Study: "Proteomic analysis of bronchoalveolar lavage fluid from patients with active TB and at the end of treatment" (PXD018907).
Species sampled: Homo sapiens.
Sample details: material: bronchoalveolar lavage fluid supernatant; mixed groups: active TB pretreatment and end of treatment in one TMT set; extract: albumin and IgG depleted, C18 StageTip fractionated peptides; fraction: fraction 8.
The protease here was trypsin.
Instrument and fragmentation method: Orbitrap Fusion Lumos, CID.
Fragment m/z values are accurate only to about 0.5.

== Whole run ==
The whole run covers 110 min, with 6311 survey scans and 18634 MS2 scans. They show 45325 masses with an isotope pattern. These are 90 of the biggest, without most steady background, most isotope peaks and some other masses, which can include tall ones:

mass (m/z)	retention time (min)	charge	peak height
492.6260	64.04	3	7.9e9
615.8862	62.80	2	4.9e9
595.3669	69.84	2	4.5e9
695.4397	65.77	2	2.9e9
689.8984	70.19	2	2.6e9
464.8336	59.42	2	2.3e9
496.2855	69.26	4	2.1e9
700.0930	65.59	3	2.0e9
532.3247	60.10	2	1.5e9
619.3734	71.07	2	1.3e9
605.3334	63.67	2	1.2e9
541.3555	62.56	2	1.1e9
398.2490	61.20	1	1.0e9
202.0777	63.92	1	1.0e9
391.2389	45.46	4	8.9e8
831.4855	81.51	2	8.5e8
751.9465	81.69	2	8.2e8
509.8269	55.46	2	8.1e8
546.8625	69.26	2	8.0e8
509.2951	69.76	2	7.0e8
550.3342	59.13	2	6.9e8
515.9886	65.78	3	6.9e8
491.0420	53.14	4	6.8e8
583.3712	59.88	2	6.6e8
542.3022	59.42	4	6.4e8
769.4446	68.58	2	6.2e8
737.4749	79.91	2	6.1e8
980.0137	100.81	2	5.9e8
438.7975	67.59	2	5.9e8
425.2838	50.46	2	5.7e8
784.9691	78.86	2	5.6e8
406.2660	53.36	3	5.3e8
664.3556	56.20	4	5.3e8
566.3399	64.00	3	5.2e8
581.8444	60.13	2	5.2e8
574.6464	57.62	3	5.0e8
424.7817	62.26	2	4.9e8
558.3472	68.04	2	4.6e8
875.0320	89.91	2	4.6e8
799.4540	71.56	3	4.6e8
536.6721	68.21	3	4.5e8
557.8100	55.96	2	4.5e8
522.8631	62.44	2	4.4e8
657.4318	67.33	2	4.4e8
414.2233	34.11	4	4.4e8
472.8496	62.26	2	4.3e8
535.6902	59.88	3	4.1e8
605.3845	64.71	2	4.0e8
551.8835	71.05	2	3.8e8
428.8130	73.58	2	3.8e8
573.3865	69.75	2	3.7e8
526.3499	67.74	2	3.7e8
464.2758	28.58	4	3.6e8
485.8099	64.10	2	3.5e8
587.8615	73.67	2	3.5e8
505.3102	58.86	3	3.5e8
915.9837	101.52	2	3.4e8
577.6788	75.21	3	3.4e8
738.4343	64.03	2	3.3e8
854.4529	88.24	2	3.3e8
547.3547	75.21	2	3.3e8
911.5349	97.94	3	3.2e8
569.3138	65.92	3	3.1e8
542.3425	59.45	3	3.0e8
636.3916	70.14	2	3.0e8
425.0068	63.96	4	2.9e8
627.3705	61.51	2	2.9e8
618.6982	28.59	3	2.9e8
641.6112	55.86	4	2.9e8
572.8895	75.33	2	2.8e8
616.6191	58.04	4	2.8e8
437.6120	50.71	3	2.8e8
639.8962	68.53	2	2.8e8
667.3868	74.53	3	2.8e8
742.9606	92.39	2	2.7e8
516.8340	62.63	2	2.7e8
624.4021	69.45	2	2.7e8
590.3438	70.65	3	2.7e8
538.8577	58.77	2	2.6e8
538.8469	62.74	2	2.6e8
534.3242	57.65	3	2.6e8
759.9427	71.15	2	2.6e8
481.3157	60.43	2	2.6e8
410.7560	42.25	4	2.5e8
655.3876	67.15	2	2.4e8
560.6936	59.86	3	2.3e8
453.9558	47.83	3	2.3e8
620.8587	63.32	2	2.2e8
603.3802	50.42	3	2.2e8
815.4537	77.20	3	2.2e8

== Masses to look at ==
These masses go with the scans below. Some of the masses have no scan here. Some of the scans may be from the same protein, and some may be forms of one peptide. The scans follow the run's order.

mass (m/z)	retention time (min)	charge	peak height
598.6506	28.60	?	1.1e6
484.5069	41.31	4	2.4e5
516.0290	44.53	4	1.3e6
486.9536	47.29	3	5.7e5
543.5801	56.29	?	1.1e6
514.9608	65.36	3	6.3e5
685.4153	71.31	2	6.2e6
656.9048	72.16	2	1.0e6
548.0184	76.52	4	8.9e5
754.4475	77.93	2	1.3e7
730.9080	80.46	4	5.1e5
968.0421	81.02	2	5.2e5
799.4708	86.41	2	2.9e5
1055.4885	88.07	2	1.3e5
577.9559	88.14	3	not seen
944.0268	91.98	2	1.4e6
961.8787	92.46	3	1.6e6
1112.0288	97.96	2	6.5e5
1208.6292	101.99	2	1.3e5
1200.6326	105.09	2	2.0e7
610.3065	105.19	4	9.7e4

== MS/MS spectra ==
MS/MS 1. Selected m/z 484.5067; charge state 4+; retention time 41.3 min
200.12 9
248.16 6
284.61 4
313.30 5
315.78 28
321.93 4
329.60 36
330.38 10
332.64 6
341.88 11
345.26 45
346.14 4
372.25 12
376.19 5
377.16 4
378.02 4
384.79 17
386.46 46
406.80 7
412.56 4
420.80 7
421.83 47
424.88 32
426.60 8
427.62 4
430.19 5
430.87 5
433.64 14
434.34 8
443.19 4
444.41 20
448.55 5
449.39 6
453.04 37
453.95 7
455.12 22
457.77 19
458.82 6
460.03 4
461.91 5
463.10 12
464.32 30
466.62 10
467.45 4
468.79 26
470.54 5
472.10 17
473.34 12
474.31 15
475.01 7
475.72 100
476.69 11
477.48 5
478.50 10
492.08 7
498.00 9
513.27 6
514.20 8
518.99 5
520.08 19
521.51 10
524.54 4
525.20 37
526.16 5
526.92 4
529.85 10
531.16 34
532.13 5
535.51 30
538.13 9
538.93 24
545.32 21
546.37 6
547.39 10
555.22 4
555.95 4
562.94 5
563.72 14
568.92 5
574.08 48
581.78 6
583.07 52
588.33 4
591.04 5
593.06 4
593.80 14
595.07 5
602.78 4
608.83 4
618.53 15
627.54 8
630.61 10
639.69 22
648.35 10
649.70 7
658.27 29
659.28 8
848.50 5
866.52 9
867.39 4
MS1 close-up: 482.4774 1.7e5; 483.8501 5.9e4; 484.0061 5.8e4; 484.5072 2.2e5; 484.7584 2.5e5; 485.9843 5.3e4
Fragment assignments: nothing assigned
Call: no peptide assigned

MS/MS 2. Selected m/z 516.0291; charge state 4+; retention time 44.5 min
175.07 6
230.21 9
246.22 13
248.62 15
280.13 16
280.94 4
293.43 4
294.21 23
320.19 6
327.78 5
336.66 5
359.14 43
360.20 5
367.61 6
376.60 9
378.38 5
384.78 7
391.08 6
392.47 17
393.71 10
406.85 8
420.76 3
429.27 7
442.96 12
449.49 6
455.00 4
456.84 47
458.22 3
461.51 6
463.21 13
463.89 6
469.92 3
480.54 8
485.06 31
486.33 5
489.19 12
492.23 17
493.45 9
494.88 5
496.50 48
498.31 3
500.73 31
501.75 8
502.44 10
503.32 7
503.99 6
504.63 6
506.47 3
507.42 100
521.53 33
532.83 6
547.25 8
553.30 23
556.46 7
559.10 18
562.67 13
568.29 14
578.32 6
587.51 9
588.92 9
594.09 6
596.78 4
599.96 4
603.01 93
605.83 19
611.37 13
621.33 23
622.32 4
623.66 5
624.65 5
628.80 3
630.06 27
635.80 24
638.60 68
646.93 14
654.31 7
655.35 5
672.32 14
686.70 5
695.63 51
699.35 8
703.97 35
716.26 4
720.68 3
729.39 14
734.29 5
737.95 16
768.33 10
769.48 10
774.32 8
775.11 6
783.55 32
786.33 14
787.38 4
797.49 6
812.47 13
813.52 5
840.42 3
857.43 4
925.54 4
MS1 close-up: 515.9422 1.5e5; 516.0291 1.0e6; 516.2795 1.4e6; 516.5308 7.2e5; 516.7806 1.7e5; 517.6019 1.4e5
Fragment assignments: 175.07: y(1), 246.22: y(2), 359.14: y(3), 672.32: y(5), 786.33: y(6), 857.43: y(7), 429.27: y(7)²⁺, 737.95: y(12)²⁺, 587.51: b(1), 294.21: b(1)²⁺, 783.55: b(3), 392.47: b(3)²⁺, 456.84: b(4)²⁺, 521.53: b(5)²⁺, 603.01: b(6)²⁺, 638.60: b(7)²⁺, 695.63: b(8)²⁺, 360.20: y(3) M+1, 787.38: y(6) M+1
Call: [TMT6plex]-K[TMT6plex]PVEEYANC[Carbamidomethyl]H[Oxidation]LAR, 90%

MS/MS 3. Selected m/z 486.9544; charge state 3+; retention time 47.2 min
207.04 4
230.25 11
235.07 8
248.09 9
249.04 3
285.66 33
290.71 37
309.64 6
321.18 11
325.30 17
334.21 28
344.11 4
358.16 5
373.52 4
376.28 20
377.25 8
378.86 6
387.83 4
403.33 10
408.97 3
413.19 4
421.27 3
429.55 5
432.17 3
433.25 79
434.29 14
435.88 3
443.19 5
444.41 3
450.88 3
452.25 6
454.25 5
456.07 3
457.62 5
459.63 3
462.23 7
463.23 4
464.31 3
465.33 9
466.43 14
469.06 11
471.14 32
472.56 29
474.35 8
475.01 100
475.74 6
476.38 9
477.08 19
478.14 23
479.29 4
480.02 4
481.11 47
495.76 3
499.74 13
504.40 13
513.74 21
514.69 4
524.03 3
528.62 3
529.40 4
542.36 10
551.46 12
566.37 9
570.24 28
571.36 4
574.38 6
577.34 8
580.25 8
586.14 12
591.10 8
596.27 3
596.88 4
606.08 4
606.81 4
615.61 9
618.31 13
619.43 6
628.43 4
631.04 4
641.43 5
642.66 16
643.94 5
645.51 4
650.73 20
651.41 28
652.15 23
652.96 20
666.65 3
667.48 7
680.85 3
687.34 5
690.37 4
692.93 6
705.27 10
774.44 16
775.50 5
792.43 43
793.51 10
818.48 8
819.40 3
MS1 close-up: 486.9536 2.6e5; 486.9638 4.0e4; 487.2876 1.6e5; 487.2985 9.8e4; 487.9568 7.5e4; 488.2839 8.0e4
Fragment assignments: 376.28: y(1), 433.25: y(2), 570.24: y(3), 285.66: y(3)²⁺, 667.48: y(4), 334.21: y(4)²⁺, 551.46: y(8)²⁺, 471.14: b(2), 618.31: b(3), 705.27: b(4), 792.43: b(5), 513.74: b(7)²⁺, 542.36: b(8)²⁺ or y(8)-H2O²⁺, 481.11: prec-H2O³⁺, 434.29: y(2) M+1, 571.36: y(3) M+1, 619.43: b(3) M+1, 793.51: b(5) M+1
Call: [TMT6plex]-QLFSSPHGK[TMT6plex], 99%

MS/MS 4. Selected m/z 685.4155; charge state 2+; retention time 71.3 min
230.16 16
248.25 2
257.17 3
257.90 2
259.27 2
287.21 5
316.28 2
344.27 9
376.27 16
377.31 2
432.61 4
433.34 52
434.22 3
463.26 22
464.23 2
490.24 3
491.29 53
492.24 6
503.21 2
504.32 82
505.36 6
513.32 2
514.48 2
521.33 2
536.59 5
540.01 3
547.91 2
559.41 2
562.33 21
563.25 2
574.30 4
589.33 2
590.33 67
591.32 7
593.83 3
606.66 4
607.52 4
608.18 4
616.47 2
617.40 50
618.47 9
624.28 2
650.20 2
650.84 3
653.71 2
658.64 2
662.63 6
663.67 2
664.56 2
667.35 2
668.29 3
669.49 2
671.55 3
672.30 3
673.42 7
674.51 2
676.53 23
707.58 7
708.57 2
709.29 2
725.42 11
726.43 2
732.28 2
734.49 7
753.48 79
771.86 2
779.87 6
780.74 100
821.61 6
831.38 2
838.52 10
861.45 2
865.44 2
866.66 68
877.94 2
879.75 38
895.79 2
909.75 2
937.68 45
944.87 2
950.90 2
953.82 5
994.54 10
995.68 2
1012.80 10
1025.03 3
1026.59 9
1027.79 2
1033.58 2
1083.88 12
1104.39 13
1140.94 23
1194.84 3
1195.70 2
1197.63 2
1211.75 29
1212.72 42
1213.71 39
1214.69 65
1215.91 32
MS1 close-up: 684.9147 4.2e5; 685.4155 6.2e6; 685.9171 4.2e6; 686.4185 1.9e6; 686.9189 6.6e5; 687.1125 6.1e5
Fragment assignments: 376.27: y(1), 433.34: y(2), 504.32: y(3), 617.40: y(4), 780.74: y(5), 879.75: y(6), 1026.59: y(7), 1083.88: y(8), 287.21: b(1), 344.27: b(2), 491.29: b(3), 590.33: b(4), 753.48: b(5), 866.66: b(6), 937.68: b(7), 994.54: b(8), 259.27: a(1), 316.28: a(2), 463.26: a(3), 562.33: a(4), 725.42: a(5), 838.52: a(6), 676.53: prec-H2O²⁺, 377.31: y(1) M+1, 434.22: y(2) M+1, 492.24: b(3) M+1, 505.36: y(3) M+1, 591.32: b(4) M+1, 618.47: y(4) M+1, 995.68: b(8) M+1, 1027.79: y(7) M+1
Call: [TMT6plex]-GGFVYIAGK[TMT6plex], 99%

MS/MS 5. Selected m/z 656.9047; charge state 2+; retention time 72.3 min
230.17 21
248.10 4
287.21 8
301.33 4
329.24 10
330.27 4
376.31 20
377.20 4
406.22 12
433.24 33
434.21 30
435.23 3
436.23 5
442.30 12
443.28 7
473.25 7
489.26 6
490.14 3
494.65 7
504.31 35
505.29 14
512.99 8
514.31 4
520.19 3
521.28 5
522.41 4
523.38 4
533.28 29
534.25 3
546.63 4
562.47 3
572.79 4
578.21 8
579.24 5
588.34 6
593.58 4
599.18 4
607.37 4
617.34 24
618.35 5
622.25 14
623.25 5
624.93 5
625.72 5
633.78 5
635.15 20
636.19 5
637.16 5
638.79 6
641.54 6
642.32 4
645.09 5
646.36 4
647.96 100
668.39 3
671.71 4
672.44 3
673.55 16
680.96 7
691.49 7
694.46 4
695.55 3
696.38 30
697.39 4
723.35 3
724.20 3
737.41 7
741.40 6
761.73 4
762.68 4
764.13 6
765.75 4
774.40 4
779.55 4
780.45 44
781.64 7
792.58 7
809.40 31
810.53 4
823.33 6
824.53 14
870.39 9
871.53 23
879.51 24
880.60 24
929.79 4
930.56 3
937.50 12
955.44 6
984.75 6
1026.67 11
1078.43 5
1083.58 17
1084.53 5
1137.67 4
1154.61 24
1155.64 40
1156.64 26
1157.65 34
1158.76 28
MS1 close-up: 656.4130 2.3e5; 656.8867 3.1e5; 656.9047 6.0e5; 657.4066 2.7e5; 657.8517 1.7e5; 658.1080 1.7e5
Relative to scan 4, this peptide measures about 57.02 Da lighter. The peaks in common include that scan's b(1), y(1), y(2), y(3), y(4), y(5), y(6) and y(7). Shifted by that mass: that scan's b(4) to 533.28 (b(3) here), b(5) to 696.38 (b(4) here), b(6) to 809.40 (b(5) here), b(8) to 937.50 (b(7) here).
Fragment assignments: 376.31: y(1), 433.24: y(2), 504.31: y(3), 617.34: y(4), 780.45: y(5), 879.51: y(6), 1026.67: y(7), 287.21: b(1), 533.28: b(3), 696.38: b(4), 809.40: b(5), 937.50: b(7), 406.22: a(2), 668.39: a(4), 647.96: prec-H2O²⁺, 377.20: y(1) M+1, 534.25: b(3) M+1, 618.35: y(4) M+1, 697.39: b(4) M+1, 781.64: y(5) M+1, 810.53: b(5) M+1
Call: [TMT6plex]-GFVYIAGK[TMT6plex], 99%

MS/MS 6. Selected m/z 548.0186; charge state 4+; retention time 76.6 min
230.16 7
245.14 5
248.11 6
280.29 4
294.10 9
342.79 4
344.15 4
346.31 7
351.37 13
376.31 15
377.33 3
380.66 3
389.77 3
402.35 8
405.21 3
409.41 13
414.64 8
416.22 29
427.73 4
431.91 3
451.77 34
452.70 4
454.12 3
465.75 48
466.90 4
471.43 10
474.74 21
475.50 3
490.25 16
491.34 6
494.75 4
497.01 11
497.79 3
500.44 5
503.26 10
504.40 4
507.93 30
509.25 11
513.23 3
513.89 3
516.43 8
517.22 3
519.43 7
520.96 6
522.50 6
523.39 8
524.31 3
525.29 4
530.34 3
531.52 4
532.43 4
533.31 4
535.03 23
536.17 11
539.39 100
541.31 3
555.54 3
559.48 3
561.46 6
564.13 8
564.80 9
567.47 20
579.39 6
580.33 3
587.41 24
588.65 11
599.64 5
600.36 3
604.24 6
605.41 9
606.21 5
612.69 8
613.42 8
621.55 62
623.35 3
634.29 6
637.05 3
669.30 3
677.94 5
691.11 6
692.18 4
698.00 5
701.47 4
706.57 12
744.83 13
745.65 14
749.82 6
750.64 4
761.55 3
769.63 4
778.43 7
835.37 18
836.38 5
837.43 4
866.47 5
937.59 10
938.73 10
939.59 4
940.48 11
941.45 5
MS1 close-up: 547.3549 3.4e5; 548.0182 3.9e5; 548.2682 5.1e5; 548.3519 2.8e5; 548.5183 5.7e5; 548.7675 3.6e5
Fragment assignments: 376.31: y(1), 490.25: y(2), 604.24: y(3), 701.47: y(4), 351.37: y(4)²⁺, 507.93: y(6)²⁺, 621.55: y(8)²⁺, 706.57: y(10)²⁺, 503.26: b(2), 634.29: b(3), 835.37: b(6), 474.74: b(7)²⁺, 744.83: b(11)²⁺, 465.75: b(7)-H2O²⁺, 377.33: y(1) M+1, 491.34: y(2) M+1, 504.40: b(2) M+1
Call: [TMT6plex]-LC[Carbamidomethyl]MGSGLNLC[Carbamidomethyl]EPNNK[TMT6plex], carrying an aluminium ion in place of three protons (+23.958 Da) at an undetermined site, 90%

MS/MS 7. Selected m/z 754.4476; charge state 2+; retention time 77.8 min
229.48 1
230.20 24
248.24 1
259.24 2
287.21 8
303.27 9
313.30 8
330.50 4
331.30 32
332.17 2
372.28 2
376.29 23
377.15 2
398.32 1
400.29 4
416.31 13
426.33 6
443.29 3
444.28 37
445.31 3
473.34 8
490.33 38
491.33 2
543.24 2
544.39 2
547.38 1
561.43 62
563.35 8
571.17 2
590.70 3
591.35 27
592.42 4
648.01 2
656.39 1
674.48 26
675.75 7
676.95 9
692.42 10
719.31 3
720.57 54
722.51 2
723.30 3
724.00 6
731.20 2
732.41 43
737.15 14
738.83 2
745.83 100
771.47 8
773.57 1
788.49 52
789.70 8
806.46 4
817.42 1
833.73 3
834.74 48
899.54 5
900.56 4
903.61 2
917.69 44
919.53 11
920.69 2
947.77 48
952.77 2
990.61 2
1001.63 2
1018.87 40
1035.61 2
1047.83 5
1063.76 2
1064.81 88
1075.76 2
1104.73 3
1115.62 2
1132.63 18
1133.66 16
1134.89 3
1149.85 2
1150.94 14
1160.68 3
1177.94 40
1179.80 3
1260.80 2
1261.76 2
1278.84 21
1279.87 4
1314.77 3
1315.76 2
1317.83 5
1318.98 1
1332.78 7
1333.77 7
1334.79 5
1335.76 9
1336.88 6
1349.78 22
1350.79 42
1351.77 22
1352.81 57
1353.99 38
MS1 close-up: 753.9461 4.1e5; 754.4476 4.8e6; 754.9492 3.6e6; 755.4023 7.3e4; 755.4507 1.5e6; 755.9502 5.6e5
Fragment assignments: 376.29: y(1), 490.33: y(2), 561.43: y(3), 674.48: y(4), 788.49: y(5), 917.69: y(6), 1064.81: y(7), 1177.94: y(8), 331.30: b(1), 444.28: b(2), 591.35: b(3), 720.57: b(4), 834.74: b(5), 947.77: b(6), 1018.87: b(7), 1132.63: b(8), 473.34: y(2)-NH3, 544.39: y(3)-NH3, 771.47: y(5)-NH3, 899.54: y(6)-H2O, 1160.68: y(8)-NH3, 426.33: b(2)-H2O, 303.27: a(1), 416.31: a(2), 563.35: a(3), 692.42: a(4), 806.46: a(5), 919.53: a(6), 1104.73: a(8), 745.83: prec-H2O²⁺, 377.15: y(1) M+1, 445.31: b(2) M+1, 491.33: y(2) M+1, 592.42: b(3) M+1, 1133.66: b(8) M+1
Call: [TMT6plex]-TIFENLANK[TMT6plex], 99%

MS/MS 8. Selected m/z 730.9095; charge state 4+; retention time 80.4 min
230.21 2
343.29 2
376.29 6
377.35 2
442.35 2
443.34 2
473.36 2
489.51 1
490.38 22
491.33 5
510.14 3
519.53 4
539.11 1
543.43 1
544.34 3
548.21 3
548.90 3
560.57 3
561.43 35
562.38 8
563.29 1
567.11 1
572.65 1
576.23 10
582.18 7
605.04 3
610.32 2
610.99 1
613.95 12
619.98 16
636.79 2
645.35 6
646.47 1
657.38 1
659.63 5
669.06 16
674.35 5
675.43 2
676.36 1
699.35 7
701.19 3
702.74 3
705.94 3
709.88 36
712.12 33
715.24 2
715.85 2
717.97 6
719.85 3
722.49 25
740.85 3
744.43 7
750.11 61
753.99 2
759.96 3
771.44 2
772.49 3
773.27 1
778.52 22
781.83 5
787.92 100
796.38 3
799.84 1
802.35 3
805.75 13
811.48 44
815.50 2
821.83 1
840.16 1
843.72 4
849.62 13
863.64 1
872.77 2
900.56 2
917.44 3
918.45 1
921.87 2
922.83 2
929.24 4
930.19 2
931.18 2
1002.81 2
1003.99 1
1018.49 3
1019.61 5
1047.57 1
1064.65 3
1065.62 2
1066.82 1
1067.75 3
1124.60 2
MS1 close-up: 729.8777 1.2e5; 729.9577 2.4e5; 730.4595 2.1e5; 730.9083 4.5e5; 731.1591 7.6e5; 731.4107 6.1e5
Relative to scan 7, this peptide measures about 1412.73 Da heavier. The peaks in common include that scan's y(1), y(2), y(3) and y(7).
Fragment assignments: 376.29: y(1), 490.38: y(2), 561.43: y(3), 1064.65: y(7), 645.35: b(5), 744.43: b(6), 815.50: b(7), 709.88: b(10)²⁺, 778.52: b(11)²⁺, 929.24: b(14)²⁺, 619.98: b(14)³⁺, 669.06: b(15)³⁺, 712.12: b(16)³⁺, 750.11: b(17)³⁺, 787.92: b(18)³⁺, 811.48: b(19)³⁺, 544.34: y(3)-NH3, 377.35: y(1) M+1, 491.33: y(2) M+1, 562.38: y(3) M+1, 646.47: b(5) M+1, 1065.62: y(7) M+1
Call: [TMT6plex]-DGAGDVAFVK[TMT6plex]HSTIFENLANK[TMT6plex], 99%

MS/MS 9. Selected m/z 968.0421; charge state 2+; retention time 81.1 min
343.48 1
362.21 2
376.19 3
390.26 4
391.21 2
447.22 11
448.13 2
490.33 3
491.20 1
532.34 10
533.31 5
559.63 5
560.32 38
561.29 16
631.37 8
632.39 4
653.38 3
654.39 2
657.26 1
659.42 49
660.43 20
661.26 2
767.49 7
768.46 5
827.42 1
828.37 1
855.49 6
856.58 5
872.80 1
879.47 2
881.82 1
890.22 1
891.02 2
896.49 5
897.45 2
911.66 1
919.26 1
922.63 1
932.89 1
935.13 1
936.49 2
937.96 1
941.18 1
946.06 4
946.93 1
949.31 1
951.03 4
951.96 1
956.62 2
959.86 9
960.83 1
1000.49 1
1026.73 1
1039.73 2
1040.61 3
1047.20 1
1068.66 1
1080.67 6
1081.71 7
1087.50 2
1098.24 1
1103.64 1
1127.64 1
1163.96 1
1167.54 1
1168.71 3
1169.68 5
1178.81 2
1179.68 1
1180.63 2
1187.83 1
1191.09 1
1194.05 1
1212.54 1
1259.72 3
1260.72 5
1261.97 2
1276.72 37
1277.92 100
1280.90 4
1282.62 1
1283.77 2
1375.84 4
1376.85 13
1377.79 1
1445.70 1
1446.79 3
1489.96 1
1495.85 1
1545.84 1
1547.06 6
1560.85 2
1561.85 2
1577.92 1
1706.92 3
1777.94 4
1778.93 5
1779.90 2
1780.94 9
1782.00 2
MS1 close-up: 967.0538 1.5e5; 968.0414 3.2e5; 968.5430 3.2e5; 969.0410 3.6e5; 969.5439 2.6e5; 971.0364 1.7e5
Fragment assignments: 376.19: y(1), 490.33: y(2), 653.38: y(3), 767.49: y(4), 896.49: y(5), 1080.67: y(7), 1276.72: y(9), 1375.84: y(10), 390.26: b(1), 447.22: b(2), 560.32: b(3), 659.42: b(4), 855.49: b(6), 1039.73: b(8), 1168.71: b(9), 1259.72: y(9)-NH3, 362.21: a(1), 532.34: a(3), 631.37: a(4), 959.86: prec-NH3²⁺, 448.13: b(2) M+1, 491.20: y(2) M+1, 561.29: b(3) M+1, 660.43: b(4) M+1, 897.45: y(5) M+1
Call: [TMT6plex]-C[Carbamidomethyl]GLVPVLAENYNK[TMT6plex], 99%

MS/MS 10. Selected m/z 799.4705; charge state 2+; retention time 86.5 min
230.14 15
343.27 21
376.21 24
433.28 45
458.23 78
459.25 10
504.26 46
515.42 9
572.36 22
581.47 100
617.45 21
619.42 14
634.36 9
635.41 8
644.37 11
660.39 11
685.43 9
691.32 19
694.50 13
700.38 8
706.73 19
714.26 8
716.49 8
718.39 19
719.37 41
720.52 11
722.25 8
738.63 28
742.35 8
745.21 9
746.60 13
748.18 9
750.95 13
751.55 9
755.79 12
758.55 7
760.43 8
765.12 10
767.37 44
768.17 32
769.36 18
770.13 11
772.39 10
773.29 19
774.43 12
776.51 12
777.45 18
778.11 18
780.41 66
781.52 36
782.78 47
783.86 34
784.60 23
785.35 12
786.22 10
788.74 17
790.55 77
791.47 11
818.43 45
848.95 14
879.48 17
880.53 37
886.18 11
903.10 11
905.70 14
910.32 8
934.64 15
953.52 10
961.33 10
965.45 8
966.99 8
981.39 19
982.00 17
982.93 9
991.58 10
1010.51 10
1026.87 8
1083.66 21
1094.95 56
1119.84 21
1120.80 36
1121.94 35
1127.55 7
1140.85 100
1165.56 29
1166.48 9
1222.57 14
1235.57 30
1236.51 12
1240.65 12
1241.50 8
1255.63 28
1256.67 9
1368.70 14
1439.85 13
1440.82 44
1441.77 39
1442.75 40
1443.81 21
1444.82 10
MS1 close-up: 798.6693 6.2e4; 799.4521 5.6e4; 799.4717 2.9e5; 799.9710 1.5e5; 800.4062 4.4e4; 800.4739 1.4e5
Compared with scan 4, the neutral mass is about 228.11 Da heavier. Shared peaks include that scan's y(1), y(2), y(3), y(4), y(5), y(6) and y(8). Shifted by that mass: that scan's b(1) to 515.42 (b(3) here), b(2) to 572.36 (b(4) here), b(3) to 719.37 (b(5) here), b(4) to 818.43 (b(6) here), b(5) to 981.39 (b(7) here).
Fragment assignments: 376.21: y(1), 433.28: y(2), 504.26: y(3), 617.45: y(4), 780.41: y(5), 879.48: y(6), 1083.66: y(8), 1255.63: y(10), 343.27: b(1), 458.23: b(2), 515.42: b(3), 572.36: b(4), 719.37: b(5), 818.43: b(6), 981.39: b(7), 1165.56: b(9), 1222.57: b(10), 691.32: a(5), 953.52: a(7), 790.55: prec-H2O²⁺, 459.25: b(2) M+1, 720.52: b(5) M+1, 781.52: y(5) M+1, 1166.48: b(9) M+1, 1256.67: y(10) M+1
Call: [TMT6plex]-LDGGFVYIAGK[TMT6plex], 99%

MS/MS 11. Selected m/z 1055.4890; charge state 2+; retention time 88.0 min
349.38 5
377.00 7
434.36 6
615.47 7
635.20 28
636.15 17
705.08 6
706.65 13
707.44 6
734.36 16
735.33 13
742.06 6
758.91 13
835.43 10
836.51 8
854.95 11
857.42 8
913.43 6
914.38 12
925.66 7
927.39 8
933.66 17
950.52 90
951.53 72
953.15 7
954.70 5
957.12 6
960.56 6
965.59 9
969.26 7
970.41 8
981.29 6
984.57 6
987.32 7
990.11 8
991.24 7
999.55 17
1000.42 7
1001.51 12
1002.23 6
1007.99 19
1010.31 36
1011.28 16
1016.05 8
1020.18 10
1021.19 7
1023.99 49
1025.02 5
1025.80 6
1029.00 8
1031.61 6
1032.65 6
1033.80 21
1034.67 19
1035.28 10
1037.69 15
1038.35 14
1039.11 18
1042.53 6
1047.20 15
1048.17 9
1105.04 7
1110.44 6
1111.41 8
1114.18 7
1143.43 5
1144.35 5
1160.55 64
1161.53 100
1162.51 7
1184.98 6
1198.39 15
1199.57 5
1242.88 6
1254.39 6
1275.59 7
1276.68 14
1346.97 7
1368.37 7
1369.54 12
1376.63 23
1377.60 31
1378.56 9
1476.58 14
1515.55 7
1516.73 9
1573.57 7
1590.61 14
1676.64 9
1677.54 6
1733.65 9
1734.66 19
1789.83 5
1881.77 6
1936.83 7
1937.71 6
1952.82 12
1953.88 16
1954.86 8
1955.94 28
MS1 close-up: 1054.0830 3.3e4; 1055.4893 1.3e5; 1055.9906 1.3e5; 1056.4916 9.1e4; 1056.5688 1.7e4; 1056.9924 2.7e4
Fragment assignments: 913.43: y(7), 1160.55: y(9), 1275.59: y(10), 1376.63: y(11), 1676.64: y(14), 1733.65: y(15), 434.36: b(2), 734.36: b(5), 835.43: b(6), 950.52: b(7), 1110.44: b(8), 1143.43: y(9)-NH3, 349.38: a(1), 1677.54: y(14) M+1
Call: [TMT6plex]-FGSNVTDC[Carbamidomethyl]SGNFC[Carbamidomethyl]LFR, 99%

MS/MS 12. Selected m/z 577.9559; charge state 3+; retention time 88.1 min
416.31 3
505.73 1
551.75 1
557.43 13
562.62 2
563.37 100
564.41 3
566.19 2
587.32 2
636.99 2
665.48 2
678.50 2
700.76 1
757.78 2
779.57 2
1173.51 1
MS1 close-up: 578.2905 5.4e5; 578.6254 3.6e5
Fragment assignments: 1173.51: b(7)
Call: [TMT6plex]-MYLGYEYVTAIR, carrying an aluminium ion in place of three protons (+23.958 Da) at an undetermined site, 40%

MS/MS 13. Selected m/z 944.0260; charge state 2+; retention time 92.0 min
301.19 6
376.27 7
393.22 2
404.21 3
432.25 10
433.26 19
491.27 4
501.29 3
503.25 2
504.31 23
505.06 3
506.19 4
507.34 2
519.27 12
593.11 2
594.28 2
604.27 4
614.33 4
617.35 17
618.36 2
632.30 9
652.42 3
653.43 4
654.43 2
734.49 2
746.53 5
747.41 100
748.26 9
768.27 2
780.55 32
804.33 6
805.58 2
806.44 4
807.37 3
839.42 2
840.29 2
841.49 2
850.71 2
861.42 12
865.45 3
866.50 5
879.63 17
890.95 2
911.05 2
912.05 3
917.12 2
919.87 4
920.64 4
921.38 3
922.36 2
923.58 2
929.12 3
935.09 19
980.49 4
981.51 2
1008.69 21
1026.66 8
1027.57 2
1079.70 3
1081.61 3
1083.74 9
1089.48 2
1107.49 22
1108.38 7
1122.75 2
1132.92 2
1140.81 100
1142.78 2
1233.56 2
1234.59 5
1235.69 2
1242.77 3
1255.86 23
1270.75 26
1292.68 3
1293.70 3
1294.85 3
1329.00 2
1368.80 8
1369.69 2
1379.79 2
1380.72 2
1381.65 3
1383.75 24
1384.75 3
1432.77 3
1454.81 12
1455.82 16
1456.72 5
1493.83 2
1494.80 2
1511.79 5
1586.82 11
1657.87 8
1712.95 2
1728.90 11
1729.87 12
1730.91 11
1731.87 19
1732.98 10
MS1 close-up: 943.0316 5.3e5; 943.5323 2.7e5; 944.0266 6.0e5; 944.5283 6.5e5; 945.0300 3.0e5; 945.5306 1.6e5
Relative to scan 10, the neutral mass is about 289.11 Da heavier. Shared peaks include that scan's y(1), y(2), y(3), y(4), y(5), y(6), y(8) and y(10). Shifted by that mass: that scan's b(1) to 632.30 (b(4) here), b(2) to 747.41 (b(5) here), b(3) to 804.33 (b(6) here), b(4) to 861.42 (b(7) here), b(6) to 1107.49 (b(9) here).
Fragment assignments: 376.27: y(1), 433.26: y(2), 504.31: y(3), 617.35: y(4), 780.55: y(5), 879.63: y(6), 1026.66: y(7), 1083.74: y(8), 1140.81: y(9), 1255.86: y(10), 1368.80: y(11), 1455.82: y(12), 1586.82: y(13), 301.19: b(1), 432.25: b(2), 519.27: b(3), 632.30: b(4), 747.41: b(5), 804.33: b(6), 861.42: b(7), 1107.49: b(9), 1270.75: b(10), 1383.75: b(11), 1454.81: b(12), 1511.79: b(13), 1122.75: y(9)-H2O, 501.29: b(3)-H2O, 614.33: b(4)-H2O, 1493.83: b(13)-H2O, 404.21: a(2), 491.27: a(3), 604.27: a(4), 980.49: a(8), 1008.69: b(8) or y(7)-H2O, 935.09: prec-H2O²⁺, 618.36: y(4) M+1, 748.26: b(5) M+1, 1027.57: y(7) M+1, 1108.38: b(9) M+1, 1369.69: y(11) M+1, 1384.75: b(11) M+1, 1456.72: y(12) M+1
Call: [TMT6plex]-AMSLDGGFVYIAGK[TMT6plex], 99%

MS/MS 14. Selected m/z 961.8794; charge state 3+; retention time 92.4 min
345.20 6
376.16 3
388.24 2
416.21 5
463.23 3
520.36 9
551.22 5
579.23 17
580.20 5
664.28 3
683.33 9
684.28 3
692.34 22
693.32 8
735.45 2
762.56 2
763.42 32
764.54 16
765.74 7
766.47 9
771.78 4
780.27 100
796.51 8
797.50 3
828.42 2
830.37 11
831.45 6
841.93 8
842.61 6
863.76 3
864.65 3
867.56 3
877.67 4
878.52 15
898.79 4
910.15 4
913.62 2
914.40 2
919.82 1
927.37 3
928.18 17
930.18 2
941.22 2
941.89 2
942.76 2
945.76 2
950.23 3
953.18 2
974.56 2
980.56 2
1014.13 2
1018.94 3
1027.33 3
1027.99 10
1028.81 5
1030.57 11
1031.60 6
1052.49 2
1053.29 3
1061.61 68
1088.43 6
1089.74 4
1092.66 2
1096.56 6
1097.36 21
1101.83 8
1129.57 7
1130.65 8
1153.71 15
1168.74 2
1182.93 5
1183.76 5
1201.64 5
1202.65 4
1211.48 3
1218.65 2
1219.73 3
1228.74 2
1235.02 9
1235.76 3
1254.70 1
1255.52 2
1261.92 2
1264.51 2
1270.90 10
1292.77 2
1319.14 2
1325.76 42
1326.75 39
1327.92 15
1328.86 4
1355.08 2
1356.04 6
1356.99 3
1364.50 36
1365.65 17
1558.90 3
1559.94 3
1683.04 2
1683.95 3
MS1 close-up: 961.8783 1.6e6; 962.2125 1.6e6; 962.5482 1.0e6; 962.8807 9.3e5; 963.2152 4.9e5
Fragment assignments: 376.16: y(1), 463.23: y(2), 520.36: y(3), 683.33: y(4), 830.37: y(5), 1030.57: y(7), 1129.57: y(8), 1228.74: y(9), 1325.76: y(10), 1683.04: y(11), 841.93: y(11)²⁺, 1061.61: y(15)²⁺, 1096.56: y(16)²⁺, 1235.02: y(18)²⁺, 345.20: b(1), 416.21: b(2), 579.23: b(3), 692.34: b(4), 763.42: b(5), 1201.64: b(9), 1558.90: b(10), 780.27: b(10)²⁺, 828.42: b(11)²⁺, 1027.99: b(15)²⁺, 388.24: a(2), 551.22: a(3), 580.20: b(3) M+1, 684.28: y(4) M+1, 693.32: b(4) M+1, 764.54: b(5) M+1, 831.45: y(5) M+1, 1031.60: y(7) M+1, 1202.65: b(9) M+1, 1326.75: y(10) M+1, 1683.95: y(11) M+1
Call: [TMT6plex]-DAYLAPNNLK[TMT6plex]PVVAEFYGSK[TMT6plex], 99%

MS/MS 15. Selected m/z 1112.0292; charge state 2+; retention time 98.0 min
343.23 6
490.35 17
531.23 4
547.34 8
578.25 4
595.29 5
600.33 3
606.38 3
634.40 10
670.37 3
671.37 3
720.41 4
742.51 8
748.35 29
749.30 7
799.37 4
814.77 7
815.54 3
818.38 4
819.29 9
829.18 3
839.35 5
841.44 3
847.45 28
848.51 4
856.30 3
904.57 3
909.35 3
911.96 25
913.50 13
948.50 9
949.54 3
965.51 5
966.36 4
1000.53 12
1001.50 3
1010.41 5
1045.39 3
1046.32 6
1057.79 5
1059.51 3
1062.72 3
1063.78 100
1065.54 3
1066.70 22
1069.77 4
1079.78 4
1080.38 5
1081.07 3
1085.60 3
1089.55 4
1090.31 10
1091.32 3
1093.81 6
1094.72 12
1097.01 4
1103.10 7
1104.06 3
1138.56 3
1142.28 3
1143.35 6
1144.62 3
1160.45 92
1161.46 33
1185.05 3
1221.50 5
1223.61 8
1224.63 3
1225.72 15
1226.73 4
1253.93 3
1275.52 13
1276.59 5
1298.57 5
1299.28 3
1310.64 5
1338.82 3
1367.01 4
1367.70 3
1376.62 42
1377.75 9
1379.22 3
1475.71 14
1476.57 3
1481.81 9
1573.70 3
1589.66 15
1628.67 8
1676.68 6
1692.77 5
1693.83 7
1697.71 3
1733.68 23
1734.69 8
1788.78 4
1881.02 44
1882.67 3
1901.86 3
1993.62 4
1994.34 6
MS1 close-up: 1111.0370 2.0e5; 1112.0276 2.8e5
Against scan 11, this peptide measures about 113.08 Da heavier. Shared peaks include scan 11's y(7), y(9), y(10), y(11), y(14) and y(15). Moved by the same mass: that scan's b(2) to 547.34 (b(3) here), b(5) to 847.45 (b(6) here), b(6) to 948.50 (b(7) here), b(7) to 1063.78 (b(8) here), b(8) to 1223.61 (b(9) here).
Fragment assignments: 595.29: y(4), 742.51: y(5), 856.30: y(6), 913.50: y(7), 1000.53: y(8), 1160.45: y(9), 1275.52: y(10), 1376.62: y(11), 1475.71: y(12), 1589.66: y(13), 1676.68: y(14), 1733.68: y(15), 1881.02: y(16), 343.23: b(1), 490.35: b(2), 547.34: b(3), 634.40: b(4), 748.35: b(5), 847.45: b(6), 948.50: b(7), 1063.78: b(8), 1223.61: b(9), 1310.64: b(10), 1367.70: b(11), 1481.81: b(12), 1628.67: b(13), 1788.78: b(14), 1901.86: b(15), 578.25: y(4)-NH3, 606.38: a(4), 720.41: a(5), 1103.10: prec-H2O²⁺, 749.30: b(5) M+1, 848.51: b(6) M+1, 949.54: b(7) M+1, 1001.50: y(8) M+1, 1161.46: y(9) M+1, 1224.63: b(9) M+1, 1276.59: y(10) M+1, 1377.75: y(11) M+1, 1476.57: y(12) M+1, 1734.69: y(15) M+1
Call: [TMT6plex]-LFGSNVTDC[Carbamidomethyl]SGNFC[Carbamidomethyl]LFR, 99%

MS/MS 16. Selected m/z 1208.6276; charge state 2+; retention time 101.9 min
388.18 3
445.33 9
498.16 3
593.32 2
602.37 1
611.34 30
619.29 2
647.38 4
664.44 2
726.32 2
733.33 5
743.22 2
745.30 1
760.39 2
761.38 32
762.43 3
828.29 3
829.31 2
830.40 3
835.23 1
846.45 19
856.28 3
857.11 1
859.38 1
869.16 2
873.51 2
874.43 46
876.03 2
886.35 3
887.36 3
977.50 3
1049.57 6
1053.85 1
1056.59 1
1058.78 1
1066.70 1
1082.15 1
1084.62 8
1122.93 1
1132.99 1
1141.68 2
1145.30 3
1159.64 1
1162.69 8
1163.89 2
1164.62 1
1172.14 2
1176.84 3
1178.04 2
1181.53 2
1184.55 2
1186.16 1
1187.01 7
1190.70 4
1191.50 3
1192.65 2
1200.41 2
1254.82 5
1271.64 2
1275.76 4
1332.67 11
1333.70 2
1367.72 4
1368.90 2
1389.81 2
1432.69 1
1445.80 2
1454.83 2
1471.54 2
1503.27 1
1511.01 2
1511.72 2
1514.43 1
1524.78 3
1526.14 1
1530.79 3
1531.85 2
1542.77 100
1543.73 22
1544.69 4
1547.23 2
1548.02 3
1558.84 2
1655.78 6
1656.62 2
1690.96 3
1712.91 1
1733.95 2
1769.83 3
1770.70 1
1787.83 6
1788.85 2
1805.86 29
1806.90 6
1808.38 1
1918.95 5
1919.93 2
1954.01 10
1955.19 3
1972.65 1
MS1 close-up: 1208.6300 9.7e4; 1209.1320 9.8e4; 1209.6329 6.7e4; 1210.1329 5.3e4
Fragment assignments: 498.16: y(4), 611.34: y(5), 886.35: y(7), 1049.57: y(8), 1162.69: y(9), 1275.76: y(10), 1332.67: y(11), 1542.77: y(13), 1655.78: y(14), 1769.83: y(15), 388.18: b(2), 445.33: b(3), 647.38: b(4), 761.38: b(5), 874.43: b(6), 1084.62: b(8), 1254.82: b(10), 1367.72: b(11), 1530.79: b(12), 1690.96: b(13), 1805.86: b(14), 1918.95: b(15), 1524.78: y(13)-H2O, 1954.01: y(16)-H2O, 977.50: y(16)-H2O²⁺, 1787.83: b(14)-H2O, 733.33: a(5), 846.45: a(6), 762.43: b(5) M+1, 1163.89: y(9) M+1, 1333.70: y(11) M+1, 1368.90: b(11) M+1, 1531.85: b(12) M+1, 1543.73: y(13) M+1, 1656.62: y(14) M+1, 1770.70: y(15) M+1, 1806.90: b(14) M+1, 1919.93: b(15) M+1, 1955.19: y(16)-H2O M+1
Call: [TMT6plex]-SAGW[Oxidation]NIPIGLLYC[Carbamidomethyl]DLPEPR, 90%

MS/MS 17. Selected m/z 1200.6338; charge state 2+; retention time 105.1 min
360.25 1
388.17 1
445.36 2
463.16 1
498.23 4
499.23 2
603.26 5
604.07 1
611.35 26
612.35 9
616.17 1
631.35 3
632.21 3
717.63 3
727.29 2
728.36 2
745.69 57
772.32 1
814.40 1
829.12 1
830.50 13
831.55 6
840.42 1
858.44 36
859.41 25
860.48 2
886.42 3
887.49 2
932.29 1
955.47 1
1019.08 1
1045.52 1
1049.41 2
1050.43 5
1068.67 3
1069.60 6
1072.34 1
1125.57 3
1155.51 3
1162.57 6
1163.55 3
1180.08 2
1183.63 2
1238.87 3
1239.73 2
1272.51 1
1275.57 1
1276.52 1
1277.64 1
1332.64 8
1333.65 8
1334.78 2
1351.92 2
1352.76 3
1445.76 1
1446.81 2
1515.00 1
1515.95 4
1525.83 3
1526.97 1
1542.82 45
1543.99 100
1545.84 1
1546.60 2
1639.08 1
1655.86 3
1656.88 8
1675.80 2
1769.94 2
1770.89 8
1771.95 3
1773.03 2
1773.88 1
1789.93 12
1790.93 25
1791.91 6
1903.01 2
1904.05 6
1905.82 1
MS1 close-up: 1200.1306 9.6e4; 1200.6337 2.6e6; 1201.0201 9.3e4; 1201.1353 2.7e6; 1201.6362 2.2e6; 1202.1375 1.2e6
Against scan 16, the neutral mass is about 15.99 Da lighter. Recurring here: scan 16's y(4), y(5), y(7), y(9), y(11), y(13), y(14) and y(15). Moved by the same mass: scan 16's b(4) to 631.35, b(6) to 858.44, b(8) to 1068.67, b(10) to 1238.87, b(14) to 1789.93.
Fragment assignments: 498.23: y(4), 611.35: y(5), 886.42: y(7), 1162.57: y(9), 1332.64: y(11), 1542.82: y(13), 1655.86: y(14), 1769.94: y(15), 445.36: b(3), 631.35: b(4), 858.44: b(6), 1068.67: b(8), 1125.57: b(9), 1238.87: b(10), 1789.93: b(14), 1903.01: b(15), 1525.83: y(13)-NH3, 728.36: b(5)-NH3, 1656.88: b(13)-H2O, 603.26: a(4), 830.50: a(6), 499.23: y(4) M+1, 612.35: y(5) M+1, 859.41: b(6) M+1, 887.49: y(7) M+1, 1163.55: y(9) M+1, 1239.73: b(10) M+1, 1333.65: y(11) M+1, 1526.97: y(13)-NH3 M+1
Call: [TMT6plex]-SAGWNIPIGLLYC[Carbamidomethyl]DLPEPR, 99%

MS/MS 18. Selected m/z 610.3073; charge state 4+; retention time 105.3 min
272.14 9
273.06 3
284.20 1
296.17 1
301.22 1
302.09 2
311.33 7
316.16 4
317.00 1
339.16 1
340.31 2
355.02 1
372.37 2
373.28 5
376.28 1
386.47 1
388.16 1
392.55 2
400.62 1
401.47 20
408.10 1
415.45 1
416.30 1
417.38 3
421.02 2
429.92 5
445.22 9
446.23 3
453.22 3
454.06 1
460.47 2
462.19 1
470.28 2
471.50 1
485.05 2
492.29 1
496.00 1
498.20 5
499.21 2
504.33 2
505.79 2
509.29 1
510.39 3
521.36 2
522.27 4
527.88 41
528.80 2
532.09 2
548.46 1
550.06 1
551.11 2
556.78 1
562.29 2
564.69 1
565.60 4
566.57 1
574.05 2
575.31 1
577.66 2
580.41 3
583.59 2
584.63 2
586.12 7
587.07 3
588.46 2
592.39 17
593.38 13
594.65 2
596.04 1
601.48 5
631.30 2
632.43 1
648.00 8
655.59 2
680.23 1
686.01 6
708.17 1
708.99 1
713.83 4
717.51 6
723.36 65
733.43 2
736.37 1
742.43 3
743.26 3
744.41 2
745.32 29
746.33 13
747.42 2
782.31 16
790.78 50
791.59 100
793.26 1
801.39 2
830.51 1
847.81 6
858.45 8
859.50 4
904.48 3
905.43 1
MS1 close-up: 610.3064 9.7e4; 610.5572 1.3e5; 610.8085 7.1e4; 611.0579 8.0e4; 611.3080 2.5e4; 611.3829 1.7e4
Relative to scan 17, this peptide measures about 37.95 Da heavier. Shared peaks include that scan's b(3), b(4), b(6) and y(4).
Fragment assignments: 272.14: y(2), 498.20: y(4), 686.01: y(11)²⁺, 742.43: y(12)²⁺, 790.78: y(13)²⁺, 904.48: y(15)²⁺, 445.22: b(3), 631.30: b(4), 745.32: b(5), 858.45: b(6), 782.31: y(13)-NH3²⁺ or y(13)-H2O²⁺, 446.23: b(3) M+1, 499.21: y(4) M+1, 632.43: b(4) M+1, 859.50: b(6) M+1
Call: [TMT6plex]-SAGWNIPIGLLYC[Carbamidomethyl]DLPEPR with a calcium ion in place of two protons (+37.947 Da); the site is not settled, 90%

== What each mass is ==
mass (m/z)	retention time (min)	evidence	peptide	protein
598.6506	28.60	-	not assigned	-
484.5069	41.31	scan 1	not assigned	-
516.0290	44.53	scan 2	[TMT6plex]-K[TMT6plex]PVEEYANC[Carbamidomethyl]H[Oxidation]LAR	TF
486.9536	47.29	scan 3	[TMT6plex]-QLFSSPHGK[TMT6plex]	TF
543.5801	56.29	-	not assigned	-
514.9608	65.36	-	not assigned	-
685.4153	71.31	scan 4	[TMT6plex]-GGFVYIAGK[TMT6plex]	TF
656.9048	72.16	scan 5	[TMT6plex]-GFVYIAGK[TMT6plex]	TF
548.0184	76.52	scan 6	[TMT6plex]-LC[Carbamidomethyl]MGSGLNLC[Carbamidomethyl]EPNNK[TMT6plex] with an aluminium ion in place of three protons (+23.958 Da); the site is not settled	TF
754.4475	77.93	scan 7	[TMT6plex]-TIFENLANK[TMT6plex]	TF
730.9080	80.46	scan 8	[TMT6plex]-DGAGDVAFVK[TMT6plex]HSTIFENLANK[TMT6plex]	TF
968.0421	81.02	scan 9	[TMT6plex]-C[Carbamidomethyl]GLVPVLAENYNK[TMT6plex]	TF
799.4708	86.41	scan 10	[TMT6plex]-LDGGFVYIAGK[TMT6plex]	TF
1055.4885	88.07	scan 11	[TMT6plex]-FGSNVTDC[Carbamidomethyl]SGNFC[Carbamidomethyl]LFR	TF
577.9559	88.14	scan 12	[TMT6plex]-MYLGYEYVTAIR and an aluminium ion in place of three protons (+23.958 Da), position not fixed by the fragments (only a guess)	TF, if the peptide is right
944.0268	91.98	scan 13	[TMT6plex]-AMSLDGGFVYIAGK[TMT6plex]	TF
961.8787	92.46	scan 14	[TMT6plex]-DAYLAPNNLK[TMT6plex]PVVAEFYGSK[TMT6plex]	TF
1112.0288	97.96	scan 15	[TMT6plex]-LFGSNVTDC[Carbamidomethyl]SGNFC[Carbamidomethyl]LFR	TF
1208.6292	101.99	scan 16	[TMT6plex]-SAGW[Oxidation]NIPIGLLYC[Carbamidomethyl]DLPEPR	TF
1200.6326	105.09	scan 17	[TMT6plex]-SAGWNIPIGLLYC[Carbamidomethyl]DLPEPR	TF
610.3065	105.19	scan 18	[TMT6plex]-SAGWNIPIGLLYC[Carbamidomethyl]DLPEPR with a calcium ion in place of two protons (+37.947 Da) (unlocalised)	TF

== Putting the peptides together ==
- Scans 2, 3, 4, 5, 6, 7, 8, 9, 10, 11, 13, 14, 15, 16, 17 and 18: 14 peptides of Serotransferrin (TF, P02787). These scans cover residues 88-107, 144-162, 216-236, 302-310, 407-433, 516-530, 588-600 and 626-642 of its 698 residues. Scan 12 may belong here too.